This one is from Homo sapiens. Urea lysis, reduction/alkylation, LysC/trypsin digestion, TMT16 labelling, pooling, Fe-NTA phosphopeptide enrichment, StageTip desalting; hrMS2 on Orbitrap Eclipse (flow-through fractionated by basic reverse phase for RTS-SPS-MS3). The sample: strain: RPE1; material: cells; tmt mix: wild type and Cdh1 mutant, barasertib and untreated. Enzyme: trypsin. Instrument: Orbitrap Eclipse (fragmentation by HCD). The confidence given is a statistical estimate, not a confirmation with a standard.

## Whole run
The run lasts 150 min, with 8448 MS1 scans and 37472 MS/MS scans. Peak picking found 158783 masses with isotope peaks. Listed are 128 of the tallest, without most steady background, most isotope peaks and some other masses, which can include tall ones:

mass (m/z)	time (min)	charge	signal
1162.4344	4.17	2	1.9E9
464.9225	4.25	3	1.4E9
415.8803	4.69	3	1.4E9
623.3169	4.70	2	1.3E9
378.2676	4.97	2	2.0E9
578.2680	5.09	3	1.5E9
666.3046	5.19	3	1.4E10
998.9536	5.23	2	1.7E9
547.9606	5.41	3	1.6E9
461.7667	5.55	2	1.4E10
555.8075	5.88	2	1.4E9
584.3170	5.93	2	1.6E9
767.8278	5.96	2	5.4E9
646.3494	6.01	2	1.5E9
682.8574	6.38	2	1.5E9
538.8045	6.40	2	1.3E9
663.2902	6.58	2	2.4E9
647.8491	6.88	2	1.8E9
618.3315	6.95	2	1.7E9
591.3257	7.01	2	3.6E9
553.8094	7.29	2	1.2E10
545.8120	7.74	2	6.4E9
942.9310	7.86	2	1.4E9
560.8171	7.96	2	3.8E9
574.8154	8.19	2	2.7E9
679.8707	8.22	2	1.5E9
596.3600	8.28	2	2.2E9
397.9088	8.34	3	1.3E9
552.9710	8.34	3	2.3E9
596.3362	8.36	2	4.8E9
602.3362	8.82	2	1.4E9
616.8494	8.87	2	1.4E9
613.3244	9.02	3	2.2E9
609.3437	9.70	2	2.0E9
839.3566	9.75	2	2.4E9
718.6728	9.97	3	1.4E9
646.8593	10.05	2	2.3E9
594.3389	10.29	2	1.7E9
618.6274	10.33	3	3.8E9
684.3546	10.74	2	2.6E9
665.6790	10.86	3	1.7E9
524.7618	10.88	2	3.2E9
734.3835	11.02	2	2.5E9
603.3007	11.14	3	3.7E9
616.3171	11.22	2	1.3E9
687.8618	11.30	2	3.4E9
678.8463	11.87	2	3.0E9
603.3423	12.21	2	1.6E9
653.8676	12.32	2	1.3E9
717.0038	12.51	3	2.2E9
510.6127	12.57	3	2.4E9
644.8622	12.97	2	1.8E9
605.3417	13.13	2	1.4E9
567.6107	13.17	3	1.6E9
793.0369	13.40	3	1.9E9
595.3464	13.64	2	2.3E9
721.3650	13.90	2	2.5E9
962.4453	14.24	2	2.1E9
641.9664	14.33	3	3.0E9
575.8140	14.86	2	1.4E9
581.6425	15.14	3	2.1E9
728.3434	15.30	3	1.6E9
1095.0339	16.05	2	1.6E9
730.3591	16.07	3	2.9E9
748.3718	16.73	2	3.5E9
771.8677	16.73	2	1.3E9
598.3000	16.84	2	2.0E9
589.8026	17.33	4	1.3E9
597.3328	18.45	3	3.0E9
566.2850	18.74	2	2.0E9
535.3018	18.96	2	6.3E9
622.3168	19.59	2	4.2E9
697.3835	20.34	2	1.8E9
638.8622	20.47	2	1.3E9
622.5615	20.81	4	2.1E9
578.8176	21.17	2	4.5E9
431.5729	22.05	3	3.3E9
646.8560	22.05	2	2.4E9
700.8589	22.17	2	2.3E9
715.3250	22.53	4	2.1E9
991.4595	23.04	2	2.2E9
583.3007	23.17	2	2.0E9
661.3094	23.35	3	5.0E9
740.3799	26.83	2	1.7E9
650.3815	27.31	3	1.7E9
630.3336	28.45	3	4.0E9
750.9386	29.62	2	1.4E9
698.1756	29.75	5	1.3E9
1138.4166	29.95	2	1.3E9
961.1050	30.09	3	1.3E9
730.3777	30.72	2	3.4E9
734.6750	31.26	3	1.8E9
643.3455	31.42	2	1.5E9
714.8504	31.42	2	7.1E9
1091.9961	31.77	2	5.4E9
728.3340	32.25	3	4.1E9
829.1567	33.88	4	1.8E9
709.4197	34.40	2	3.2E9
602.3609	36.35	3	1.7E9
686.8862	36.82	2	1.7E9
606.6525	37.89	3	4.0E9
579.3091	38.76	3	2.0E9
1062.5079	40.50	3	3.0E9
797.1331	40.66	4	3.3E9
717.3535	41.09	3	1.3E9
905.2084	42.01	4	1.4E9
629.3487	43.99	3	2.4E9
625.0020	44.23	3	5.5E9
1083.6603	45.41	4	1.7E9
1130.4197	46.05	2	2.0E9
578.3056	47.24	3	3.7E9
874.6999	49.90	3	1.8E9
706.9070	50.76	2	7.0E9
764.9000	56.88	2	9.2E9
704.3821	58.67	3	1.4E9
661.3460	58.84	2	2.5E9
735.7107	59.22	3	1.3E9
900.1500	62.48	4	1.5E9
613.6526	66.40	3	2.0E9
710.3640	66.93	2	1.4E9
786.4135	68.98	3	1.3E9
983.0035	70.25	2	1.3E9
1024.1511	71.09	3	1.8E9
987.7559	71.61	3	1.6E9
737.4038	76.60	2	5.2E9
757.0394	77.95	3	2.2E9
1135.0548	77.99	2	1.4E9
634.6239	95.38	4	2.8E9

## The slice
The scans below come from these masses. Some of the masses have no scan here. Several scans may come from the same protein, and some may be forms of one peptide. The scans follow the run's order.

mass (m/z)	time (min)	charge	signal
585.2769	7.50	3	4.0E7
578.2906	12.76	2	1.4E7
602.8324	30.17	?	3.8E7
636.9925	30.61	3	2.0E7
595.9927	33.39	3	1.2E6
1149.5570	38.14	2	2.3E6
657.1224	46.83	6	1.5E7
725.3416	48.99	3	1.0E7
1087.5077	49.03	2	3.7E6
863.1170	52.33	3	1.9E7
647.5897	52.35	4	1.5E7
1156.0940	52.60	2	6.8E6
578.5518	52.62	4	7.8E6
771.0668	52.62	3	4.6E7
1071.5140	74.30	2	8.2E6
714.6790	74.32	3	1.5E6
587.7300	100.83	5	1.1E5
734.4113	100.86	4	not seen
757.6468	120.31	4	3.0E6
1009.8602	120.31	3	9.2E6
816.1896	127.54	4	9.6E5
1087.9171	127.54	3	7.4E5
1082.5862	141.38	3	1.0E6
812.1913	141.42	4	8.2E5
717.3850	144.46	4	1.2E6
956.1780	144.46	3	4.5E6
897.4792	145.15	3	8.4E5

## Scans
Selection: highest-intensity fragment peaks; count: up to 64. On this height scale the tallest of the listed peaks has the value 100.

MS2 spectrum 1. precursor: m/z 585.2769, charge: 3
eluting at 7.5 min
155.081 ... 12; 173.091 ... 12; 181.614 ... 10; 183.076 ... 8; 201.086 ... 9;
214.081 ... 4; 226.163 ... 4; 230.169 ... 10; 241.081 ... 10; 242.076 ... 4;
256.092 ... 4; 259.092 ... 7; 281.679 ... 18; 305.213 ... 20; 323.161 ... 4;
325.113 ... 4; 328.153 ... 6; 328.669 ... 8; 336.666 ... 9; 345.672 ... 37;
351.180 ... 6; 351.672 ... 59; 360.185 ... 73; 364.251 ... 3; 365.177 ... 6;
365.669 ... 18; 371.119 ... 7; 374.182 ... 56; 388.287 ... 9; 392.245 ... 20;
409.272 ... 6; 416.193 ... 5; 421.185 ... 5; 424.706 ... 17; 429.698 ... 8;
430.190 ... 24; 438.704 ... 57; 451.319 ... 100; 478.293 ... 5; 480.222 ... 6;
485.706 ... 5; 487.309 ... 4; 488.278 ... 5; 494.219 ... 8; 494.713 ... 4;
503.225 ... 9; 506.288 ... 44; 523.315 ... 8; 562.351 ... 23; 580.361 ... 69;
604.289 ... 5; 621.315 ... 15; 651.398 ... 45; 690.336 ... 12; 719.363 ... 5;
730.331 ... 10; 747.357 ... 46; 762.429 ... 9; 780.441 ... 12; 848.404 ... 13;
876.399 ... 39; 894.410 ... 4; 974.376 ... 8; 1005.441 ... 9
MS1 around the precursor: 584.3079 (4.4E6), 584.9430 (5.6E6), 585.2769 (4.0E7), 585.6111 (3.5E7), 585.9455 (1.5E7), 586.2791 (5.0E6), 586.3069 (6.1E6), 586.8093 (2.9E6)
Rank 1: (tmtpro)-SNDS(ph)GEEAEK(tmtpro) (confidence 0.99)
Protein: F-actin-uncapping protein LRRC16A (CARMIL1, Q5VZK9)
What each peak is: 173.091: int EA-CO; 183.076: int EA-H2O; 201.086: int EA; 226.163: y1++; 241.081: int EE-H2O; 259.092: int EE; 281.679: y2-H2O++; 305.213: whole tag; 364.251: a1; 392.245: b1; 451.319: y1; 478.293: a2; 488.278: b2-H2O; 506.288: b2; 562.351: y2-H2O; 580.361: y2; 604.289: b3-NH3; 621.315: b3; 651.398: y3; 690.336: b4-H3PO4; 747.357: b5-H3PO4; 762.429: y4-H2O; 780.441: y4; 876.399: b6-H3PO4; 974.376: b6; 1005.441: b7-H3PO4

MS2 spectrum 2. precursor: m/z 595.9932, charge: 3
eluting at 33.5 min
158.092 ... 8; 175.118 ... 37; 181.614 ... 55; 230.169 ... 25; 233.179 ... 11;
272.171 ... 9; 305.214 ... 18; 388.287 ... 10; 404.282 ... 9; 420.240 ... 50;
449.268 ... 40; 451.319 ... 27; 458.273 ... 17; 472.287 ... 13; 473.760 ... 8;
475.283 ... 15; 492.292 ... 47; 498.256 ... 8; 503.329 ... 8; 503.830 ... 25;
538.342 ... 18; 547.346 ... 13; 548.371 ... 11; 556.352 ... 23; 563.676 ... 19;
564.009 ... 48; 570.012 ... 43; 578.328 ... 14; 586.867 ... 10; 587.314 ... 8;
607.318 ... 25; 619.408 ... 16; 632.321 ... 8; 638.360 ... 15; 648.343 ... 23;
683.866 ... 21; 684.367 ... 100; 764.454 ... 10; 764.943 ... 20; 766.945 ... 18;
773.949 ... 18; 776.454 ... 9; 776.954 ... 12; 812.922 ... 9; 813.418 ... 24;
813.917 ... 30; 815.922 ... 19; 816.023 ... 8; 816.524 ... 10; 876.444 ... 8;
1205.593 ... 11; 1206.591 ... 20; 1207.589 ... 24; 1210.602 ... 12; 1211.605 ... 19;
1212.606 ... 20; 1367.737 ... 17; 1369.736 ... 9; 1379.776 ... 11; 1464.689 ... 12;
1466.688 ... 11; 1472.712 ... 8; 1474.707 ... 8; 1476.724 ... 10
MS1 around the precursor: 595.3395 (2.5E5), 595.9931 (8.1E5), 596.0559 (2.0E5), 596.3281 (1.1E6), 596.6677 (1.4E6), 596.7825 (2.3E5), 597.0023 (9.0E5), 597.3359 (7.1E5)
Rank 1: (tmtpro)-DPDK(tmtpro)DDFLGR (confidence 0.85)
Protein: Extended synaptotagmin-1 (ESYT1, Q9BSJ8)
What each peak is: 158.092: y1-NH3; 175.118: y1; 305.214: whole tag; 420.240: b1; 492.292: y4; 607.318: y5; 632.321: b3; 683.866: y9++

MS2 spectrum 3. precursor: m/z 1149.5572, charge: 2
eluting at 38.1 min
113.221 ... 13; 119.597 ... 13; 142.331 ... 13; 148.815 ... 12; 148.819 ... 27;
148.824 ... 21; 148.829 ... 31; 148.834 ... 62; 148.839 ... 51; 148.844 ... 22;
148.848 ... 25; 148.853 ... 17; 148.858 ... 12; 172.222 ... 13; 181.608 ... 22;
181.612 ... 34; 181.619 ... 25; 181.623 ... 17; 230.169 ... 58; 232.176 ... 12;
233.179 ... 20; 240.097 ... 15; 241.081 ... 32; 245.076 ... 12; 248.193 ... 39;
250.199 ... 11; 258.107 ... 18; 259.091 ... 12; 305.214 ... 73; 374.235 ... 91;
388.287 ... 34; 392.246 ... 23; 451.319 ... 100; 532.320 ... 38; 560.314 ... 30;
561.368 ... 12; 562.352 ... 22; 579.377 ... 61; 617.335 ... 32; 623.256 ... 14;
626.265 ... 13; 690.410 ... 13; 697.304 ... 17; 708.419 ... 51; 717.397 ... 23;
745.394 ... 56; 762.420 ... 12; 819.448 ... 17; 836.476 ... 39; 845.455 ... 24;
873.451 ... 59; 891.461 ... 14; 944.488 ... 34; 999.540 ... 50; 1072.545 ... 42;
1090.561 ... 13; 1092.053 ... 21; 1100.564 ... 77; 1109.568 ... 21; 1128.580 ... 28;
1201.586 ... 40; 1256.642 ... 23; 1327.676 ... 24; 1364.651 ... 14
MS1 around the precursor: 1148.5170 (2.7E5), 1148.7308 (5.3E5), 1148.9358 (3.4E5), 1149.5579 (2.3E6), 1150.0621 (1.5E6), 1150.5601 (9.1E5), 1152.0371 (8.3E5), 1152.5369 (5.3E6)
Rank 1: (tmtpro)-S(ph)WGQQAQEYQEQK(tmtpro) (confidence 0.99)
Protein: F-actin-uncapping protein LRRC16A (CARMIL1, Q5VZK9)
What each peak is: 240.097: int QE-H2O; 258.107: int QE; 305.214: whole tag; 451.319: y1; 560.314: b2-H3PO4; 561.368: y2-H2O; 562.352: y2-NH3; 579.377: y2; 617.335: b3-H3PO4; 690.410: y3-H2O; 697.304: b3-H2O; 708.419: y3; 745.394: b4-H3PO4; 819.448: y4-NH3; 836.476: y4; 873.451: b5-H3PO4; 944.488: b6-H3PO4; 999.540: y5; 1072.545: b7-H3PO4; 1100.564: prec-H3PO4++; 1128.580: y6; 1201.586: b8-H3PO4; 1256.642: y7; 1327.676: y8; 1364.651: b9-H3PO4

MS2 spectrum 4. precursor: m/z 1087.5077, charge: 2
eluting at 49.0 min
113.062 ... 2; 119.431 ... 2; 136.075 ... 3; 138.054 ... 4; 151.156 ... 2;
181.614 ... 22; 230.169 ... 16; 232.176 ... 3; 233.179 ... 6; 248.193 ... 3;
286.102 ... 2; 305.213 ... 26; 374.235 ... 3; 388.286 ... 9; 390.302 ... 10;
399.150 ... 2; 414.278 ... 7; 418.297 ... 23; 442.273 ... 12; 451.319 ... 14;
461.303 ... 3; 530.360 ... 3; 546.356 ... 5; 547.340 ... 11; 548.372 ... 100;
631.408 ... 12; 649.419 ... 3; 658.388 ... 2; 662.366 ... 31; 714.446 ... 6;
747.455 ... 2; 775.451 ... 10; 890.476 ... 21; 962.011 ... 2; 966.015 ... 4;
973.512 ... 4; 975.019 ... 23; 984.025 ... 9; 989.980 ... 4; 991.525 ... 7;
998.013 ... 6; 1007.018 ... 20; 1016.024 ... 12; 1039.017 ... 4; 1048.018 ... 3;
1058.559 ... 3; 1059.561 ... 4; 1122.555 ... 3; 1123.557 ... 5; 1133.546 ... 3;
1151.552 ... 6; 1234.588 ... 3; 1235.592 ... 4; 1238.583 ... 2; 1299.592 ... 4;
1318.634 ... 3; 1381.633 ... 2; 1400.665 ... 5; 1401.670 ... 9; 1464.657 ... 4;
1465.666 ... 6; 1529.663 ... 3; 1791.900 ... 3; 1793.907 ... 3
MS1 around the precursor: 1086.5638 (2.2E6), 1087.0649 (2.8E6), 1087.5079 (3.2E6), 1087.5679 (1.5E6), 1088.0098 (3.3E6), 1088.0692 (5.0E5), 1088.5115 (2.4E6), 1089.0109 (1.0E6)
Rank 1: (tmtpro)-LEDLDTC(cam)M(ox)M(ox)T(ph)PK(tmtpro) (confidence 0.98)
Protein: F-actin-uncapping protein LRRC16A (CARMIL1, Q5VZK9)
What each peak is: 305.213: whole tag; 390.302: a1; 418.297: b1; 451.319: y1; 530.360: y2-H2O; 547.340: b2; 548.372: y2; 631.408: y3-H3PO4; 662.366: b3; 747.455: a4; 775.451: b4; 890.476: b5; 973.512: b6-H2O; 991.525: b6; 1123.557: a7; 1133.546: b7-H2O; 1151.552: b7; 1234.588: b8-CH4SO; 1235.592: b8-CH4SO isotope; 1381.633: b9-CH4SO

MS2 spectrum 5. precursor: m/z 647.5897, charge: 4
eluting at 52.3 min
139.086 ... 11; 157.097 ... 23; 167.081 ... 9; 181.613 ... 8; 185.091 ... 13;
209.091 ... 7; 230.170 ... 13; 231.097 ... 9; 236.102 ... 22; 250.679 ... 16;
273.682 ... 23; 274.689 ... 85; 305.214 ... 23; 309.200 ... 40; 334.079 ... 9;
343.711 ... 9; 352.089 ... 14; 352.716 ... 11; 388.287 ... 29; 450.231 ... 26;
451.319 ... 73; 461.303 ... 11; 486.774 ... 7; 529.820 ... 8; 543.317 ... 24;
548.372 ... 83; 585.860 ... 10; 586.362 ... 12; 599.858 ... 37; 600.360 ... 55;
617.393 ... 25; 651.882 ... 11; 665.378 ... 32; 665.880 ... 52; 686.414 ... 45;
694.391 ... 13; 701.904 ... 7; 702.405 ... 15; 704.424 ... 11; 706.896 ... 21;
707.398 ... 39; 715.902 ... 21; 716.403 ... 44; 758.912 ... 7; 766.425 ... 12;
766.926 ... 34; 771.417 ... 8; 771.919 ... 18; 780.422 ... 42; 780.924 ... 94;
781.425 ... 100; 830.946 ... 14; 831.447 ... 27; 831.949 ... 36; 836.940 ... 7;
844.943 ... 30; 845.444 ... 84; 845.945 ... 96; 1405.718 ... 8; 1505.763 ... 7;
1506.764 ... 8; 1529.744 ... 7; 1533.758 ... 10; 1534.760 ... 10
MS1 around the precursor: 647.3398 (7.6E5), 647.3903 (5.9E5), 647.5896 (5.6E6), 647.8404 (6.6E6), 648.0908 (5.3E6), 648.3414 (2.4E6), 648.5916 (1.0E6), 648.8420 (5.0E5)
Rank 1: (tmtpro)-SERPPTILMTEEPSS(ph)PK(tmtpro) (confidence 0.98)
Protein: F-actin-uncapping protein LRRC16A (CARMIL1, Q5VZK9)
What each peak is: 274.689: y2++; 305.214: whole tag; 309.200: y3-H3PO4++; 334.079: int PSS(ph)-H2O; 352.089: int PSS(ph); 352.716: y4-H3PO4++; 450.231: y5++; 451.319: y1; 486.774: b6++; 543.317: b7++; 548.372: y2; 599.858: b8++; 617.393: y3-H3PO4; 665.378: b9++; 665.880: b9++ isotope; 704.424: y4-H3PO4; 706.896: b10-H2O++; 715.902: b10++; 771.417: b11-H2O++; 780.422: b11++; 844.943: b12++

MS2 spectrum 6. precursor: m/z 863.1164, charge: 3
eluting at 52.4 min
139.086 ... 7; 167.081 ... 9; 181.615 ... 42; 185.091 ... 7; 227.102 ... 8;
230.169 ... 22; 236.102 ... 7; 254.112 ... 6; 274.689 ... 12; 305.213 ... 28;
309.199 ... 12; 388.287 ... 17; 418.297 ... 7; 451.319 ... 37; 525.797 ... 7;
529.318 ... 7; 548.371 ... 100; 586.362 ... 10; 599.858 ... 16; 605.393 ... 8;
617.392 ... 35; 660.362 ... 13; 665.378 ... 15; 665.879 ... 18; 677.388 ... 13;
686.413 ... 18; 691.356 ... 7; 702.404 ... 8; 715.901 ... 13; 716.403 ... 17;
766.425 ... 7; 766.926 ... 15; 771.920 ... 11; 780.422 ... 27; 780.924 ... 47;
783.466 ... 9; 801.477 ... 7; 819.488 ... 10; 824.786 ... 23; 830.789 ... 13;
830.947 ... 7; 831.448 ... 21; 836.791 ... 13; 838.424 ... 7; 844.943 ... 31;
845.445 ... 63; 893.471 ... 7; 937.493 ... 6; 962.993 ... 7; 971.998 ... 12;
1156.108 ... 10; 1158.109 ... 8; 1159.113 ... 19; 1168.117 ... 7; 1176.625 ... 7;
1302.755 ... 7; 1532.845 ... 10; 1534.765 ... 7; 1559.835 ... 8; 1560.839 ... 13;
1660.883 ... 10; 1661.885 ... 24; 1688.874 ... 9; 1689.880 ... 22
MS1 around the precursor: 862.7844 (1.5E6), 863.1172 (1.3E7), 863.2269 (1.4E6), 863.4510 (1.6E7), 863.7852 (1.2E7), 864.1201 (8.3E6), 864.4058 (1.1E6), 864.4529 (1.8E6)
The same neutral mass as scan 5, at another charge and at about the same time. Recurring here: that scan's b8++, b9++, b10++, b11++, b12++, y1, y2 and y2++.
Rank 1: (tmtpro)-SERPPTILMTEEPSS(ph)PK(tmtpro) (confidence 0.98)
Protein: F-actin-uncapping protein LRRC16A (CARMIL1, Q5VZK9)
What each peak is: 274.689: y2++; 305.213: whole tag; 309.199: y3-H3PO4++; 451.319: y1; 548.371: y2; 599.858: b8++; 617.392: y3-H3PO4; 660.362: b3-NH3; 665.378: b9++; 665.879: b9++ isotope; 677.388: b3; 715.901: b10++; 716.403: b10++ isotope; 780.422: b11++; 780.924: b11++ isotope; 801.477: y5-H3PO4; 844.943: b12++; 845.445: b12++ isotope; 893.471: b13++; 1559.835: b11; 1560.839: b11 isotope; 1660.883: a12; 1688.874: b12

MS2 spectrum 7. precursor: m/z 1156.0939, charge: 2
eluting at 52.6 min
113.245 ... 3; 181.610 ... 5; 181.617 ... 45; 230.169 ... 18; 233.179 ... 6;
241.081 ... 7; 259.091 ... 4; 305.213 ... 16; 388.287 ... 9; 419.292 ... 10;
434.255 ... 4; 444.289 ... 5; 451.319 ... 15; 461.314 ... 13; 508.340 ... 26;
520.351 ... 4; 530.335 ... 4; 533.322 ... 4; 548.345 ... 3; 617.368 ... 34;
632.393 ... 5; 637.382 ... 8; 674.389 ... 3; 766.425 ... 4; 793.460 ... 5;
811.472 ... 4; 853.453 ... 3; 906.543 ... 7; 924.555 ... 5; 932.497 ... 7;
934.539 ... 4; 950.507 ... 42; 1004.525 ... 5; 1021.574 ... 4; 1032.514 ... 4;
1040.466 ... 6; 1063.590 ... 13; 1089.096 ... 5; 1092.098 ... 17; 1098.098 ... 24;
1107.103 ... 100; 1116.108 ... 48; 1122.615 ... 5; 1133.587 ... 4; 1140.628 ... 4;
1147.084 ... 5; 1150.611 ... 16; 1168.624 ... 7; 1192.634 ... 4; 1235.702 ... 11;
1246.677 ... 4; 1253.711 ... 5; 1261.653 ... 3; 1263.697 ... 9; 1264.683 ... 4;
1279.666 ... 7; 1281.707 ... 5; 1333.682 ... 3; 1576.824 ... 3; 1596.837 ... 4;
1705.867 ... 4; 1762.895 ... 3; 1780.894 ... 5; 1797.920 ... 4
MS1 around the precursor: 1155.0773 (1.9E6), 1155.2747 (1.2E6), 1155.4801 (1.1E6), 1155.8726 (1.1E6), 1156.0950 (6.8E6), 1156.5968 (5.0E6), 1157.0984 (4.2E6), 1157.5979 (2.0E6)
Rank 1: (tmtpro)-RSS(ph)GFISELPSEEGK(tmtpro) (confidence 0.95) or (tmtpro)-RS(ph)SGFISELPSEEGK(tmtpro) (confidence 0.05)
The fragments leave the site open.
Protein: F-actin-uncapping protein LRRC16A (CARMIL1, Q5VZK9)
What each peak is (best match): 241.081: int EE-H2O; 259.091: int EE; 305.213: whole tag; 451.319: y1; 461.314: b1; 508.340: y2; 520.351: a2; 530.335: b2-H2O; 548.345: b2; 617.368: b3-H3PO4; 637.382: y3; 674.389: b4-H3PO4; 766.425: y4; 853.453: y5; 932.497: y6-H2O; 934.539: b6-H3PO4; 950.507: y6; 1004.525: a6; 1021.574: b7-H3PO4; 1032.514: b6; 1063.590: y7; 1107.103: prec-H3PO4++; 1147.084: prec-H2O++; 1150.611: b8-H3PO4; 1192.634: y8; 1261.653: y9-H2O; 1263.697: b9-H3PO4; 1279.666: y9; 1576.824: b12-H3PO4; 1596.837: y12; 1705.867: b13-H3PO4; 1762.895: b14-H3PO4

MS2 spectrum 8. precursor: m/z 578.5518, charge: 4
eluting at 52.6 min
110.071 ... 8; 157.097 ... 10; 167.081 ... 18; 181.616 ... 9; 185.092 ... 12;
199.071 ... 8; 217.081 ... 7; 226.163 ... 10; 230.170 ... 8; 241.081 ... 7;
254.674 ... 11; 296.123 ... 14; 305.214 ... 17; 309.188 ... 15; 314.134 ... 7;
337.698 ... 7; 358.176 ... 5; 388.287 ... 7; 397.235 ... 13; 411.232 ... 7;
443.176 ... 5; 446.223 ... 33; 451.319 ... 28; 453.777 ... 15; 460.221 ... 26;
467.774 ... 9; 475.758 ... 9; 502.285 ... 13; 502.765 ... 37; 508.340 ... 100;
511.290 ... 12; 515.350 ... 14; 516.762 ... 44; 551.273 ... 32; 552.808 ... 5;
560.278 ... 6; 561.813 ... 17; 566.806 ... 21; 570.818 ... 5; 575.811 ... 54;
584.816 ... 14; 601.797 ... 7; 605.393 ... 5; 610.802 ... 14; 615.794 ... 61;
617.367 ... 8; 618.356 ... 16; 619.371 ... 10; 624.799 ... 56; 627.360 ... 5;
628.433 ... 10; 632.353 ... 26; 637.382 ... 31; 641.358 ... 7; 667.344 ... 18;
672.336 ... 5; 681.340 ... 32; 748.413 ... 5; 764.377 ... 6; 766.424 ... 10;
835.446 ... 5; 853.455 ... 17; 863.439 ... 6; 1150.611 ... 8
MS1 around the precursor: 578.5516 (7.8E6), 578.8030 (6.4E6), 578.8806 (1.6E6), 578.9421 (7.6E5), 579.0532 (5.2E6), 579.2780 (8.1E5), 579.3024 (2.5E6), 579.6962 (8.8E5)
Same neutral mass as scan 7, in a different charge state and at about the same time. Recurring here: that scan's y1, y2, y3, y4 and y5.
Rank 1: (tmtpro)-RSS(ph)GFISELPSEEGK(tmtpro) (confidence 0.60) or (tmtpro)-RS(ph)SGFISELPSEEGK(tmtpro) (confidence 0.40)
The fragments leave the site open.
Protein: F-actin-uncapping protein LRRC16A (CARMIL1, Q5VZK9)
What each peak is (best match): 157.097: int PS-CO; 167.081: int PS-H2O; 185.092: int PS; 199.071: int SE-H2O; 217.081: int SE; 226.163: y1++; 254.674: y2++; 296.123: int PSE-H2O; 305.214: whole tag; 309.188: b3-H3PO4++; 314.134: int PSE; 337.698: b4-H3PO4++; 358.176: b3++; 411.232: b5-H3PO4++; 443.176: int PSEE; 451.319: y1; 460.221: b5++; 467.774: b6-H3PO4++; 475.758: y6++; 508.340: y2; 511.290: b7-H3PO4++; 516.762: b6++; 551.273: b7-H2O++; 560.278: b7++; 575.811: b8-H3PO4++; 615.794: b8-H2O++; 617.367: b3-H3PO4; 619.371: y3-H2O; 624.799: b8++; 632.353: b9-H3PO4++; 637.382: y3; 672.336: b9-H2O++; 681.340: b9++; 748.413: y4-H2O; 764.377: b11-H2O++; 766.424: y4; 835.446: y5-H2O; 853.455: y5; 1150.611: b8-H3PO4

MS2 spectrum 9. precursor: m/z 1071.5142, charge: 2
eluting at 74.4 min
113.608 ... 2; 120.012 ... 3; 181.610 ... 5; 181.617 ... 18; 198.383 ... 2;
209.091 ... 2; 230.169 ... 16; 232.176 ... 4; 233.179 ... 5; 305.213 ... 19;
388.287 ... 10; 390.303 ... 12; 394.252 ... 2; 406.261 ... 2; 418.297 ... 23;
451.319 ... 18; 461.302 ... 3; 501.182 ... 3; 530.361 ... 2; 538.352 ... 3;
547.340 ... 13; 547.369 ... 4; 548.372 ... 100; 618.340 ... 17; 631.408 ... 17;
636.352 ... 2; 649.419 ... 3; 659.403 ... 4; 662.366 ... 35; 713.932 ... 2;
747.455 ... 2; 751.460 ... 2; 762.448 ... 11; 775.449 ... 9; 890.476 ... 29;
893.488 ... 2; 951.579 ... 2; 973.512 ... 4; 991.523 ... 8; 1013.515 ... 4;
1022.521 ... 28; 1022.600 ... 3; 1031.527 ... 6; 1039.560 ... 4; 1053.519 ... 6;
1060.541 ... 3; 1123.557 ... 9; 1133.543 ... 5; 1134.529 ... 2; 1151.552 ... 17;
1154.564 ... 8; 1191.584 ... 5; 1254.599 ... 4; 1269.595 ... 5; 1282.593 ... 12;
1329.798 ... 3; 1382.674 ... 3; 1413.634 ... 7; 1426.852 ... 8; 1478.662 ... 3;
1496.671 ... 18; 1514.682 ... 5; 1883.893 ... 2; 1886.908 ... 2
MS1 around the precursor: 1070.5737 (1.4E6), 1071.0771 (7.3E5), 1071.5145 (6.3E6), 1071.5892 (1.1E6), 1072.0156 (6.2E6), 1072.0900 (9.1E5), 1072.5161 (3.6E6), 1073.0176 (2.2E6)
Compared with scan 4, this peptide measures about 31.99 Da lighter. The peaks in common include that scan's b2, b3, b4, b5, b6, b7, y1 and y2.
Rank 1: (tmtpro)-LEDLDTC(cam)MMT(ph)PK(tmtpro) (confidence 0.99)
Protein: F-actin-uncapping protein LRRC16A (CARMIL1, Q5VZK9)
What each peak is: 305.213: whole tag; 390.303: a1; 418.297: b1; 451.319: y1; 530.361: y2-H2O; 547.340: b2; 548.372: y2; 631.408: y3-H3PO4; 662.366: b3; 747.455: a4; 762.448: y4-H3PO4; 775.449: b4; 890.476: b5; 893.488: y5-H3PO4; 973.512: b6-H2O; 991.523: b6; 1022.521: prec-H3PO4++; 1053.519: y6-H3PO4; 1123.557: a7; 1133.543: b7-H2O; 1151.552: b7; 1154.564: y7-H3PO4; 1254.599: a8; 1269.595: y8-H3PO4; 1282.593: b8; 1382.674: y9-H3PO4; 1413.634: b9; 1496.671: b10-H3PO4

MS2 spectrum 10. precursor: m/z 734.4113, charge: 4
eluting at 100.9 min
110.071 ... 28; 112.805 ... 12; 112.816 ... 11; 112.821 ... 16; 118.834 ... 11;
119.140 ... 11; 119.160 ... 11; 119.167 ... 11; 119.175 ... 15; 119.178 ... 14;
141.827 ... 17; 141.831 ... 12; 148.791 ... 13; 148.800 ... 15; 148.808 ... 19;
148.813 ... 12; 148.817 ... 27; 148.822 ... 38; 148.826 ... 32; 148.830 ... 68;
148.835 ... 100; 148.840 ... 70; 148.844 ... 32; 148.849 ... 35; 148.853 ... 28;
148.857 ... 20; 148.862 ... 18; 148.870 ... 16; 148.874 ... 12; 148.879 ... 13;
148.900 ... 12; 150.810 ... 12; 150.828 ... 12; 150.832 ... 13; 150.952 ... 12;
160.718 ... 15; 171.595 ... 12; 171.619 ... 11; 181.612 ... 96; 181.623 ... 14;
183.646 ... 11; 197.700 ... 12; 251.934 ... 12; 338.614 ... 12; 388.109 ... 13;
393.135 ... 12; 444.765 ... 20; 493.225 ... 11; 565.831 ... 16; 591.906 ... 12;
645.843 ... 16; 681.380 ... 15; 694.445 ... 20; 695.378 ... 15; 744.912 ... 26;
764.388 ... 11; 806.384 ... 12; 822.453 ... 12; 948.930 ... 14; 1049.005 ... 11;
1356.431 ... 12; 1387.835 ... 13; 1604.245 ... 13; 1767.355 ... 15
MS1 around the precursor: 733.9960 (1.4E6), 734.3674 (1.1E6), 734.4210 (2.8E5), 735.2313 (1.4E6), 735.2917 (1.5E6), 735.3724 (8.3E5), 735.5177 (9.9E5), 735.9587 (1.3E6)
Rank 1: (tmtpro)-YLLHGLEC(cam)VVAM(ox)HQAQLISK(tmtpro) (confidence 0.90)
Protein: Eukaryotic translation initiation factor 5 (EIF5, P55010)
What each peak is: 110.071: imm(H); 444.765: b5++; 565.831: b7++; 645.843: b8++; 694.445: b3; 695.378: b9++; 744.912: b10++

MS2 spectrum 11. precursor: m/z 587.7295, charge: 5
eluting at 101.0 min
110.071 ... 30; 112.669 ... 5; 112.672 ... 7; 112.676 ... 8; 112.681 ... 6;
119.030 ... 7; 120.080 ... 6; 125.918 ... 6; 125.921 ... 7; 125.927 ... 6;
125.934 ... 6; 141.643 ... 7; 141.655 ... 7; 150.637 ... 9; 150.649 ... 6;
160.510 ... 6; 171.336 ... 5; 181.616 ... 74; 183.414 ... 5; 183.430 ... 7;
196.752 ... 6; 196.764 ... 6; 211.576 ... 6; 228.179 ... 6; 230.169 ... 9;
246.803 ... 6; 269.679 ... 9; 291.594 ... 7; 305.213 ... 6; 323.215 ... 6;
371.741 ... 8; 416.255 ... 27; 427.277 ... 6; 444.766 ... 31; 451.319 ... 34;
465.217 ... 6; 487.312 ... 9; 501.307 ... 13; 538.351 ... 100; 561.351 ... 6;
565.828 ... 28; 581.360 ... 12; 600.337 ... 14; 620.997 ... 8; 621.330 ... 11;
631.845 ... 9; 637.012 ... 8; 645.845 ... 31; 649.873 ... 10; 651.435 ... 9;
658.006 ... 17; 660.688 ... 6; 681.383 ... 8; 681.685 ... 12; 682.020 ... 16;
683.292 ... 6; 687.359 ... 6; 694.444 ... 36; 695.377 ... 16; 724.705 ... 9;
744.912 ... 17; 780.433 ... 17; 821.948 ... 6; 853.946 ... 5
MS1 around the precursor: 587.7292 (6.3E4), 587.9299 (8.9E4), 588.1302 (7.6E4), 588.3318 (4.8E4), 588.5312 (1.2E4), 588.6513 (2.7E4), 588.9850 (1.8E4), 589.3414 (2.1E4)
The same neutral mass as scan 10, at another charge and at about the same time. Shared peaks include that scan's b3, b5++, b7++, b8++, b9++ and b10++.
Rank 1: (tmtpro)-YLLHGLEC(cam)VVAM(ox)HQAQLISK(tmtpro) (confidence 0.99)
Protein: Eukaryotic translation initiation factor 5 (EIF5, P55010)
What each peak is: 110.071: imm(H); 269.679: y2++; 305.213: whole tag; 416.255: b4++; 444.766: b5++; 451.319: y1; 465.217: int HQAQ; 501.307: b6++; 538.351: y2; 565.828: b7++; 581.360: b2; 645.845: b8++; 651.435: y3; 658.006: b14+++; 681.685: b15+++; 682.020: b15+++ isotope; 694.444: b3; 695.377: b9++; 744.912: b10++; 780.433: b11++; 853.946: b12++

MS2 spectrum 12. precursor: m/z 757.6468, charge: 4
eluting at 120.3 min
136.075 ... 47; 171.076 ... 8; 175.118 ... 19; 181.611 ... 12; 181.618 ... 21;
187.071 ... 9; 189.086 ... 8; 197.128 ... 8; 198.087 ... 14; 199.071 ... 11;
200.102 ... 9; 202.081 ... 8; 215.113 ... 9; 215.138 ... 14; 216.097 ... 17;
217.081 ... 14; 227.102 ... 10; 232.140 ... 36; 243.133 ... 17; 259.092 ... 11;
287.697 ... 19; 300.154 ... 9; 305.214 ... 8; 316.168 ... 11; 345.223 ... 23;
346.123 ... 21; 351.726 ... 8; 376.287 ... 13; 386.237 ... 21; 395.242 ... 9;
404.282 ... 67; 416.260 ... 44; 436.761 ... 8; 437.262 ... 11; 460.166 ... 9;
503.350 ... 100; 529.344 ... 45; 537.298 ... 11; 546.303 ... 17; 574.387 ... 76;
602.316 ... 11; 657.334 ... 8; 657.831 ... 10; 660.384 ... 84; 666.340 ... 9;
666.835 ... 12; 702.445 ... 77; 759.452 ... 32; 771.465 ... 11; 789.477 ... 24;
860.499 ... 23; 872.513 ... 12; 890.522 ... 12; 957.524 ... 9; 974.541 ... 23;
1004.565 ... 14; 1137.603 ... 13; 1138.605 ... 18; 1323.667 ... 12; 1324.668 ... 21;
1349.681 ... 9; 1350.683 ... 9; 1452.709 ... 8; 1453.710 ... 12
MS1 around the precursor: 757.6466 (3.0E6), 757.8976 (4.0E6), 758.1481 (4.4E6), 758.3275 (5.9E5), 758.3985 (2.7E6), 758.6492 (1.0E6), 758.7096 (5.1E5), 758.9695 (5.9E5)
Rank 1: (tmtpro)-VVAQSTNSEEIIEGEYNTVMLAIGR (confidence 0.99)
Protein: Thioredoxin reductase 1, cytoplasmic (TXNRD1, Q16881)
What each peak is: 136.075: imm(Y); 171.076: int ST-H2O; 175.118: y1; 187.071: int EG; 189.086: int ST; 198.087: int QS-H2O; 199.071: int SE-H2O; 200.102: int AQ; 202.081: int NS; 215.113: y2-NH3; 215.138: int EI-CO; 216.097: int QS; 217.081: int SE; 232.140: y2; 243.133: int EI; 259.092: int EE; 300.154: int IEG; 305.214: whole tag; 316.168: int MLA; 345.223: y3; 346.123: int SEE; 376.287: a1; 404.282: b1; 416.260: y4; 460.166: int NSEE; 503.350: b2; 529.344: y5; 574.387: b3; 660.384: y6; 702.445: b4; 759.452: y7; 771.465: b5-H2O; 789.477: b5; 860.499: y8; 872.513: b6-H2O; 890.522: b6; 957.524: y9-NH3; 974.541: y9; 1004.565: b7; 1137.603: y10; 1138.605: y10 isotope; 1323.667: y12; 1349.681: b10; 1350.683: b10 isotope; 1452.709: y13; 1453.710: y13 isotope

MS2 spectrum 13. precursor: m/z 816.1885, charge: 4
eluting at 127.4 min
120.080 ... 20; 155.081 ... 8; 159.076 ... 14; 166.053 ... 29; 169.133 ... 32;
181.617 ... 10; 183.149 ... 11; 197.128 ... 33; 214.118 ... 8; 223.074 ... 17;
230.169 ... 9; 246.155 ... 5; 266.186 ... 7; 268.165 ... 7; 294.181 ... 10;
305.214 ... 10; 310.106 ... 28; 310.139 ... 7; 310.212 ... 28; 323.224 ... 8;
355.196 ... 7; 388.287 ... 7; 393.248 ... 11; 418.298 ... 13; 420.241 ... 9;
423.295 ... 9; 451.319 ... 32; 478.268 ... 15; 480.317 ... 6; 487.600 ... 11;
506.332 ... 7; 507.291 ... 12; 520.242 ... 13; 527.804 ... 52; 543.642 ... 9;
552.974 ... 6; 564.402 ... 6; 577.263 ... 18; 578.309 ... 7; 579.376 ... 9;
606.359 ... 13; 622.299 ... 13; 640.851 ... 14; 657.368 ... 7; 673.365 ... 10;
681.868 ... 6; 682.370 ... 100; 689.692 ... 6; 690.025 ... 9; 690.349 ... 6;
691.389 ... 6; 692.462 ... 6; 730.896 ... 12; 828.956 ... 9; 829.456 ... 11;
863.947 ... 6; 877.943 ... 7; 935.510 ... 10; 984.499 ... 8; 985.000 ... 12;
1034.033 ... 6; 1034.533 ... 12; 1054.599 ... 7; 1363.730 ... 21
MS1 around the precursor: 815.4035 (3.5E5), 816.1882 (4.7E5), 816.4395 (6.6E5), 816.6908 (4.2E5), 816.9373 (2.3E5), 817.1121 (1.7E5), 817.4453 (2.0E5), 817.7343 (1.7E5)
Rank 1: (tmtpro)-DSDK(tmtpro)PET(ph)PPVVNVPVPVLIGPISGM(ox) (confidence 0.99)
Protein: Protein MON2 homolog (MON2, Q7Z3U7)
What each peak is: 155.081: int GP; 159.076: y2-CH4SO; 166.053: y1; 169.133: int PV-CO; 197.128: int PV; 214.118: int VN; 223.074: y2; 268.165: int IGP; 294.181: int PPV; 305.214: whole tag; 310.106: y3; 310.212: int PVL; 355.196: int GPIS; 393.248: int PPVV; 420.241: b1; 423.295: int PVLI; 480.317: int PVLIG; 506.332: int PVPVL; 507.291: int PPVVN; 520.242: y5; 527.804: b4++; 577.263: y6; 606.359: int PPVVNV; 622.299: b3; 640.851: b6++; 682.370: b7-H3PO4++; 690.349: y7; 730.896: b8-H3PO4++; 828.956: b10-H3PO4++; 829.456: b10-H3PO4++ isotope; 877.943: b10++; 935.510: b12-H3PO4++; 984.499: b12++; 985.000: b12++ isotope; 1034.033: b13++; 1034.533: b13++ isotope; 1054.599: b4; 1363.730: b7-H3PO4

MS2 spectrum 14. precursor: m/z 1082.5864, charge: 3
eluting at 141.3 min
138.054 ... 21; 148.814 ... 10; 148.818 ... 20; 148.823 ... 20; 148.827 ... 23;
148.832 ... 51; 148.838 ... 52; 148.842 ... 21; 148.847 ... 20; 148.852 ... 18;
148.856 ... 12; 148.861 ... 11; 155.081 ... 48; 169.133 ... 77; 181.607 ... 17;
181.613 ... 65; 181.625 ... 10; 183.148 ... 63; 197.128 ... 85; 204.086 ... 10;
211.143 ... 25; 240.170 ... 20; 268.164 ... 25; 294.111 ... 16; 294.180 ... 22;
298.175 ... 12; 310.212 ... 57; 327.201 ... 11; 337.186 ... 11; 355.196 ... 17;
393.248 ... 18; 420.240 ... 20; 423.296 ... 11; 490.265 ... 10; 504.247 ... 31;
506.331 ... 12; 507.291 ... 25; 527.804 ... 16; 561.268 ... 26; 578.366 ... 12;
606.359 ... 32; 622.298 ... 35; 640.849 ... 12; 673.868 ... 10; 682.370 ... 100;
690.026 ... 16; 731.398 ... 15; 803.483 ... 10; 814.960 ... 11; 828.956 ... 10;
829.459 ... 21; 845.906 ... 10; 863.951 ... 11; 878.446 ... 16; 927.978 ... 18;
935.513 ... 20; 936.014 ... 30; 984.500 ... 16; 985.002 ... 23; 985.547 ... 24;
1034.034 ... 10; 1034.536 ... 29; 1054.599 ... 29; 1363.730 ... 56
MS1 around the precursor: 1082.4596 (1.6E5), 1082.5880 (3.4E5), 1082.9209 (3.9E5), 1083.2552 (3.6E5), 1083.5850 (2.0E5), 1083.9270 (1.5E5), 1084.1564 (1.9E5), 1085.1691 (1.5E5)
Compared with scan 13, the neutral mass is about 15.99 Da lighter. Shared peaks include scan 13's b1, b3, b4, b4++, b6++, b12++ and b13++. Shifted by that mass: scan 13's y3 to 294.111, y5 to 504.247, y6 to 561.268.
Rank 1: (tmtpro)-DSDK(tmtpro)PET(ph)PPVVNVPVPVLIGPISGM (confidence 0.90)
Protein: Protein MON2 homolog (MON2, Q7Z3U7)
What each peak is: 268.164: int IGP; 294.111: y3; 294.180: int PPV; 298.175: int PIS; 310.212: int PVL; 355.196: int GPIS; 393.248: int PPVV; 420.240: b1; 423.296: int PVLI; 504.247: y5; 506.331: int PVPVL; 507.291: int PPVVN; 527.804: b4++; 561.268: y6; 606.359: int PPVVNV; 622.298: b3; 640.849: b6++; 682.370: b7-H3PO4++; 828.956: b10-H3PO4++; 935.513: b12-H3PO4++; 936.014: b12-H3PO4++ isotope; 984.500: b12++; 985.002: b12++ isotope; 1034.034: b13++; 1054.599: b4; 1363.730: b7-H3PO4

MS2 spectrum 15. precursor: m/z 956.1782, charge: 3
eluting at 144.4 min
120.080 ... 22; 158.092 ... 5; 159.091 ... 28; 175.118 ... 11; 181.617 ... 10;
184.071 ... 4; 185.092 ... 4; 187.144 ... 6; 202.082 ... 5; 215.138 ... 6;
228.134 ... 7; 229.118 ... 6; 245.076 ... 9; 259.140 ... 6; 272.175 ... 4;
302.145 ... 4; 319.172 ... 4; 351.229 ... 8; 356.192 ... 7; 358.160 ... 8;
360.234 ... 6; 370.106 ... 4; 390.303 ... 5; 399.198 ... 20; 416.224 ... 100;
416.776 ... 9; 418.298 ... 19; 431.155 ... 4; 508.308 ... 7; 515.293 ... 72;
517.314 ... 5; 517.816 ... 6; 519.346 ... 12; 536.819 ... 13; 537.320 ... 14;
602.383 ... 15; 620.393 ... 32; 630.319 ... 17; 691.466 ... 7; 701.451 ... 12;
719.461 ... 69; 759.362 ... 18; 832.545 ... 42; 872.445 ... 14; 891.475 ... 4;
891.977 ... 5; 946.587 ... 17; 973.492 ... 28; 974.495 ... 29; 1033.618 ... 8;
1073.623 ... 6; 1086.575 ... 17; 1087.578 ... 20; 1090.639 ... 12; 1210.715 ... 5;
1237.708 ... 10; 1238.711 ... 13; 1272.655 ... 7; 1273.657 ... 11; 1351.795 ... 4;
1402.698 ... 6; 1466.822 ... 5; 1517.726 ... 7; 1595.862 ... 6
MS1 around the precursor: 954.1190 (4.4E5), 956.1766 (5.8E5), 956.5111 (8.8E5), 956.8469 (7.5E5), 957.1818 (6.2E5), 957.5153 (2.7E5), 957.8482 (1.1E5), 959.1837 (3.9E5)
Rank 1: (tmtpro)-LTTVLNSGFLDEWLTLEDVPSGR (confidence 0.99)
Protein: Extended synaptotagmin-1 (ESYT1, Q9BSJ8)
What each peak is: 120.080: imm(F); 158.092: y1-NH3; 159.091: imm(W); 175.118: y1; 184.071: int NS-H2O; 185.092: int PS; 187.144: int LT-CO; 202.082: int NS; 215.138: int LT; 228.134: int LN; 229.118: int LD; 245.076: int DE; 302.145: y3-NH3; 319.172: y3; 358.160: int LDE; 390.303: a1; 399.198: y4-NH3; 416.224: y4; 418.298: b1; 431.155: int DEW; 515.293: y5; 519.346: b2; 602.383: b3-H2O; 620.393: b3; 630.319: y6; 691.466: a4; 701.451: b4-H2O; 719.461: b4; 759.362: y7; 832.545: b5; 872.445: y8; 946.587: b6; 973.492: y9; 974.495: y9 isotope; 1033.618: b7; 1073.623: b8-NH3; 1086.575: y10; 1087.578: y10 isotope; 1090.639: b8; 1237.708: b9; 1238.711: b9 isotope; 1272.655: y11; 1273.657: y11 isotope

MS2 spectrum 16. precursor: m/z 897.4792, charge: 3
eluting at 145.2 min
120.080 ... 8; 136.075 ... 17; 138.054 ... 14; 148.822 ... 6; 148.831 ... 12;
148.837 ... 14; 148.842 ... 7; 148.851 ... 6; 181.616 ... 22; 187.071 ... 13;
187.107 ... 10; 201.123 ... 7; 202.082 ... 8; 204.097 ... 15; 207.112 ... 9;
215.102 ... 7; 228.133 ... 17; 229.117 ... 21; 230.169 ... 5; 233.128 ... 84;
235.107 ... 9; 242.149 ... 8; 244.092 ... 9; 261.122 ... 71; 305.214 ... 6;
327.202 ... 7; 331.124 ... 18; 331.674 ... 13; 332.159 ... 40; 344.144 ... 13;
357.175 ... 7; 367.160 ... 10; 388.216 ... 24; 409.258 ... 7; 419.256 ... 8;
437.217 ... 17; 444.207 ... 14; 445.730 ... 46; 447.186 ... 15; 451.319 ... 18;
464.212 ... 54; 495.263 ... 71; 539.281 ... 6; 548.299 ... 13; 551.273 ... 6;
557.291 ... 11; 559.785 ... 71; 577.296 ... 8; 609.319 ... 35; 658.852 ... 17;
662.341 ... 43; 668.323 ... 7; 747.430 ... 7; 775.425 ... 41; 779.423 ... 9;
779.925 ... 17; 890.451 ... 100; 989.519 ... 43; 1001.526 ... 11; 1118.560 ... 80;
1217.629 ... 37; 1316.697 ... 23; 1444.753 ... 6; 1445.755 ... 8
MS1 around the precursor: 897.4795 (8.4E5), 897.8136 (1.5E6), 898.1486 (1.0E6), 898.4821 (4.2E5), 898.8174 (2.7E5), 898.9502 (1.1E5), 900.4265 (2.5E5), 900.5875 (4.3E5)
Rank 1: (tmtpro)-NENIDVEVVQLISNEILPYAN (confidence 0.99)
Protein: Protein MON2 homolog (MON2, Q7Z3U7)
What each peak is: 136.075: imm(Y); 187.071: y2-NH3; 204.097: y2; 305.214: whole tag; 327.202: int VVQ; 331.124: int SNE; 332.159: int PYA; 344.144: int DVE; 357.175: int ENI; 367.160: y3; 419.256: b1; 444.207: int ISNE; 447.186: y4-NH3; 464.212: y4; 548.299: b2; 577.296: y5; 662.341: b3; 747.430: a4; 775.425: b4; 890.451: b5; 989.519: b6; 1118.560: b7; 1217.629: b8; 1316.697: b9; 1444.753: b10; 1445.755: b10 isotope

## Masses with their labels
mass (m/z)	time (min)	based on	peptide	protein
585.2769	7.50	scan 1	(tmtpro)-SNDS(ph)GEEAEK(tmtpro)	CARMIL1
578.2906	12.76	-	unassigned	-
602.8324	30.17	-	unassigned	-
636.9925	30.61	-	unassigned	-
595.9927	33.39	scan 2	(tmtpro)-DPDK(tmtpro)DDFLGR	ESYT1
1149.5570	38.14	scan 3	(tmtpro)-S(ph)WGQQAQEYQEQK(tmtpro)	CARMIL1
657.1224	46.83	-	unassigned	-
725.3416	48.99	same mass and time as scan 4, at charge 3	(tmtpro)-LEDLDTC(cam)M(ox)M(ox)T(ph)PK(tmtpro)	CARMIL1
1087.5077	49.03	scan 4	(tmtpro)-LEDLDTC(cam)M(ox)M(ox)T(ph)PK(tmtpro)	CARMIL1
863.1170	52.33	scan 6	(tmtpro)-SERPPTILMTEEPSS(ph)PK(tmtpro)	CARMIL1
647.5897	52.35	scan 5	(tmtpro)-SERPPTILMTEEPSS(ph)PK(tmtpro)	CARMIL1
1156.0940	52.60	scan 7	(tmtpro)-RSS(ph)GFISELPSEEGK(tmtpro) (site uncertain)	CARMIL1
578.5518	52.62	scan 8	(tmtpro)-RSS(ph)GFISELPSEEGK(tmtpro) (site uncertain)	CARMIL1
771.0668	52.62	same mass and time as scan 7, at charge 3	(tmtpro)-RSS(ph)GFISELPSEEGK(tmtpro) (site uncertain)	CARMIL1
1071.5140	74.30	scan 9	(tmtpro)-LEDLDTC(cam)MMT(ph)PK(tmtpro)	CARMIL1
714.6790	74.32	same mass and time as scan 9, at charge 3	(tmtpro)-LEDLDTC(cam)MMT(ph)PK(tmtpro)	CARMIL1
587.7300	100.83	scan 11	(tmtpro)-YLLHGLEC(cam)VVAM(ox)HQAQLISK(tmtpro)	EIF5
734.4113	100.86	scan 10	(tmtpro)-YLLHGLEC(cam)VVAM(ox)HQAQLISK(tmtpro)	EIF5
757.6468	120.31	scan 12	(tmtpro)-VVAQSTNSEEIIEGEYNTVMLAIGR	TXNRD1
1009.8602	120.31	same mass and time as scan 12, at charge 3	(tmtpro)-VVAQSTNSEEIIEGEYNTVMLAIGR	TXNRD1
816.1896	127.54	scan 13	(tmtpro)-DSDK(tmtpro)PET(ph)PPVVNVPVPVLIGPISGM(ox)	MON2
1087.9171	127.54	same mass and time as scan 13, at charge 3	(tmtpro)-DSDK(tmtpro)PET(ph)PPVVNVPVPVLIGPISGM(ox)	MON2
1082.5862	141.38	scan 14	(tmtpro)-DSDK(tmtpro)PET(ph)PPVVNVPVPVLIGPISGM	MON2
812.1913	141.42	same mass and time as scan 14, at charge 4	(tmtpro)-DSDK(tmtpro)PET(ph)PPVVNVPVPVLIGPISGM	MON2
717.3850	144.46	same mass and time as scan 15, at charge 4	(tmtpro)-LTTVLNSGFLDEWLTLEDVPSGR	ESYT1
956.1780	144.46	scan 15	(tmtpro)-LTTVLNSGFLDEWLTLEDVPSGR	ESYT1
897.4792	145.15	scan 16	(tmtpro)-NENIDVEVVQLISNEILPYAN	MON2

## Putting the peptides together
- Scans 1, 3, 4, 5, 6, 7, 8 and 9: 5 peptides of F-actin-uncapping protein LRRC16A (CARMIL1, Q5VZK9). These scans cover residues 907-918, 966-980, 1080-1096, 1331-1343 and 1357-1366 of its 1371 residues.
- Scans 2 and 15: 2 peptides of Extended synaptotagmin-1 (ESYT1, Q9BSJ8). These scans cover residues 406-415 and 738-760 of its 1104 residues.
- Scans 13, 14 and 16: 2 peptides of Protein MON2 homolog (MON2, Q7Z3U7). These scans cover residues 1181-1205 and 1519-1539 of its 1717 residues.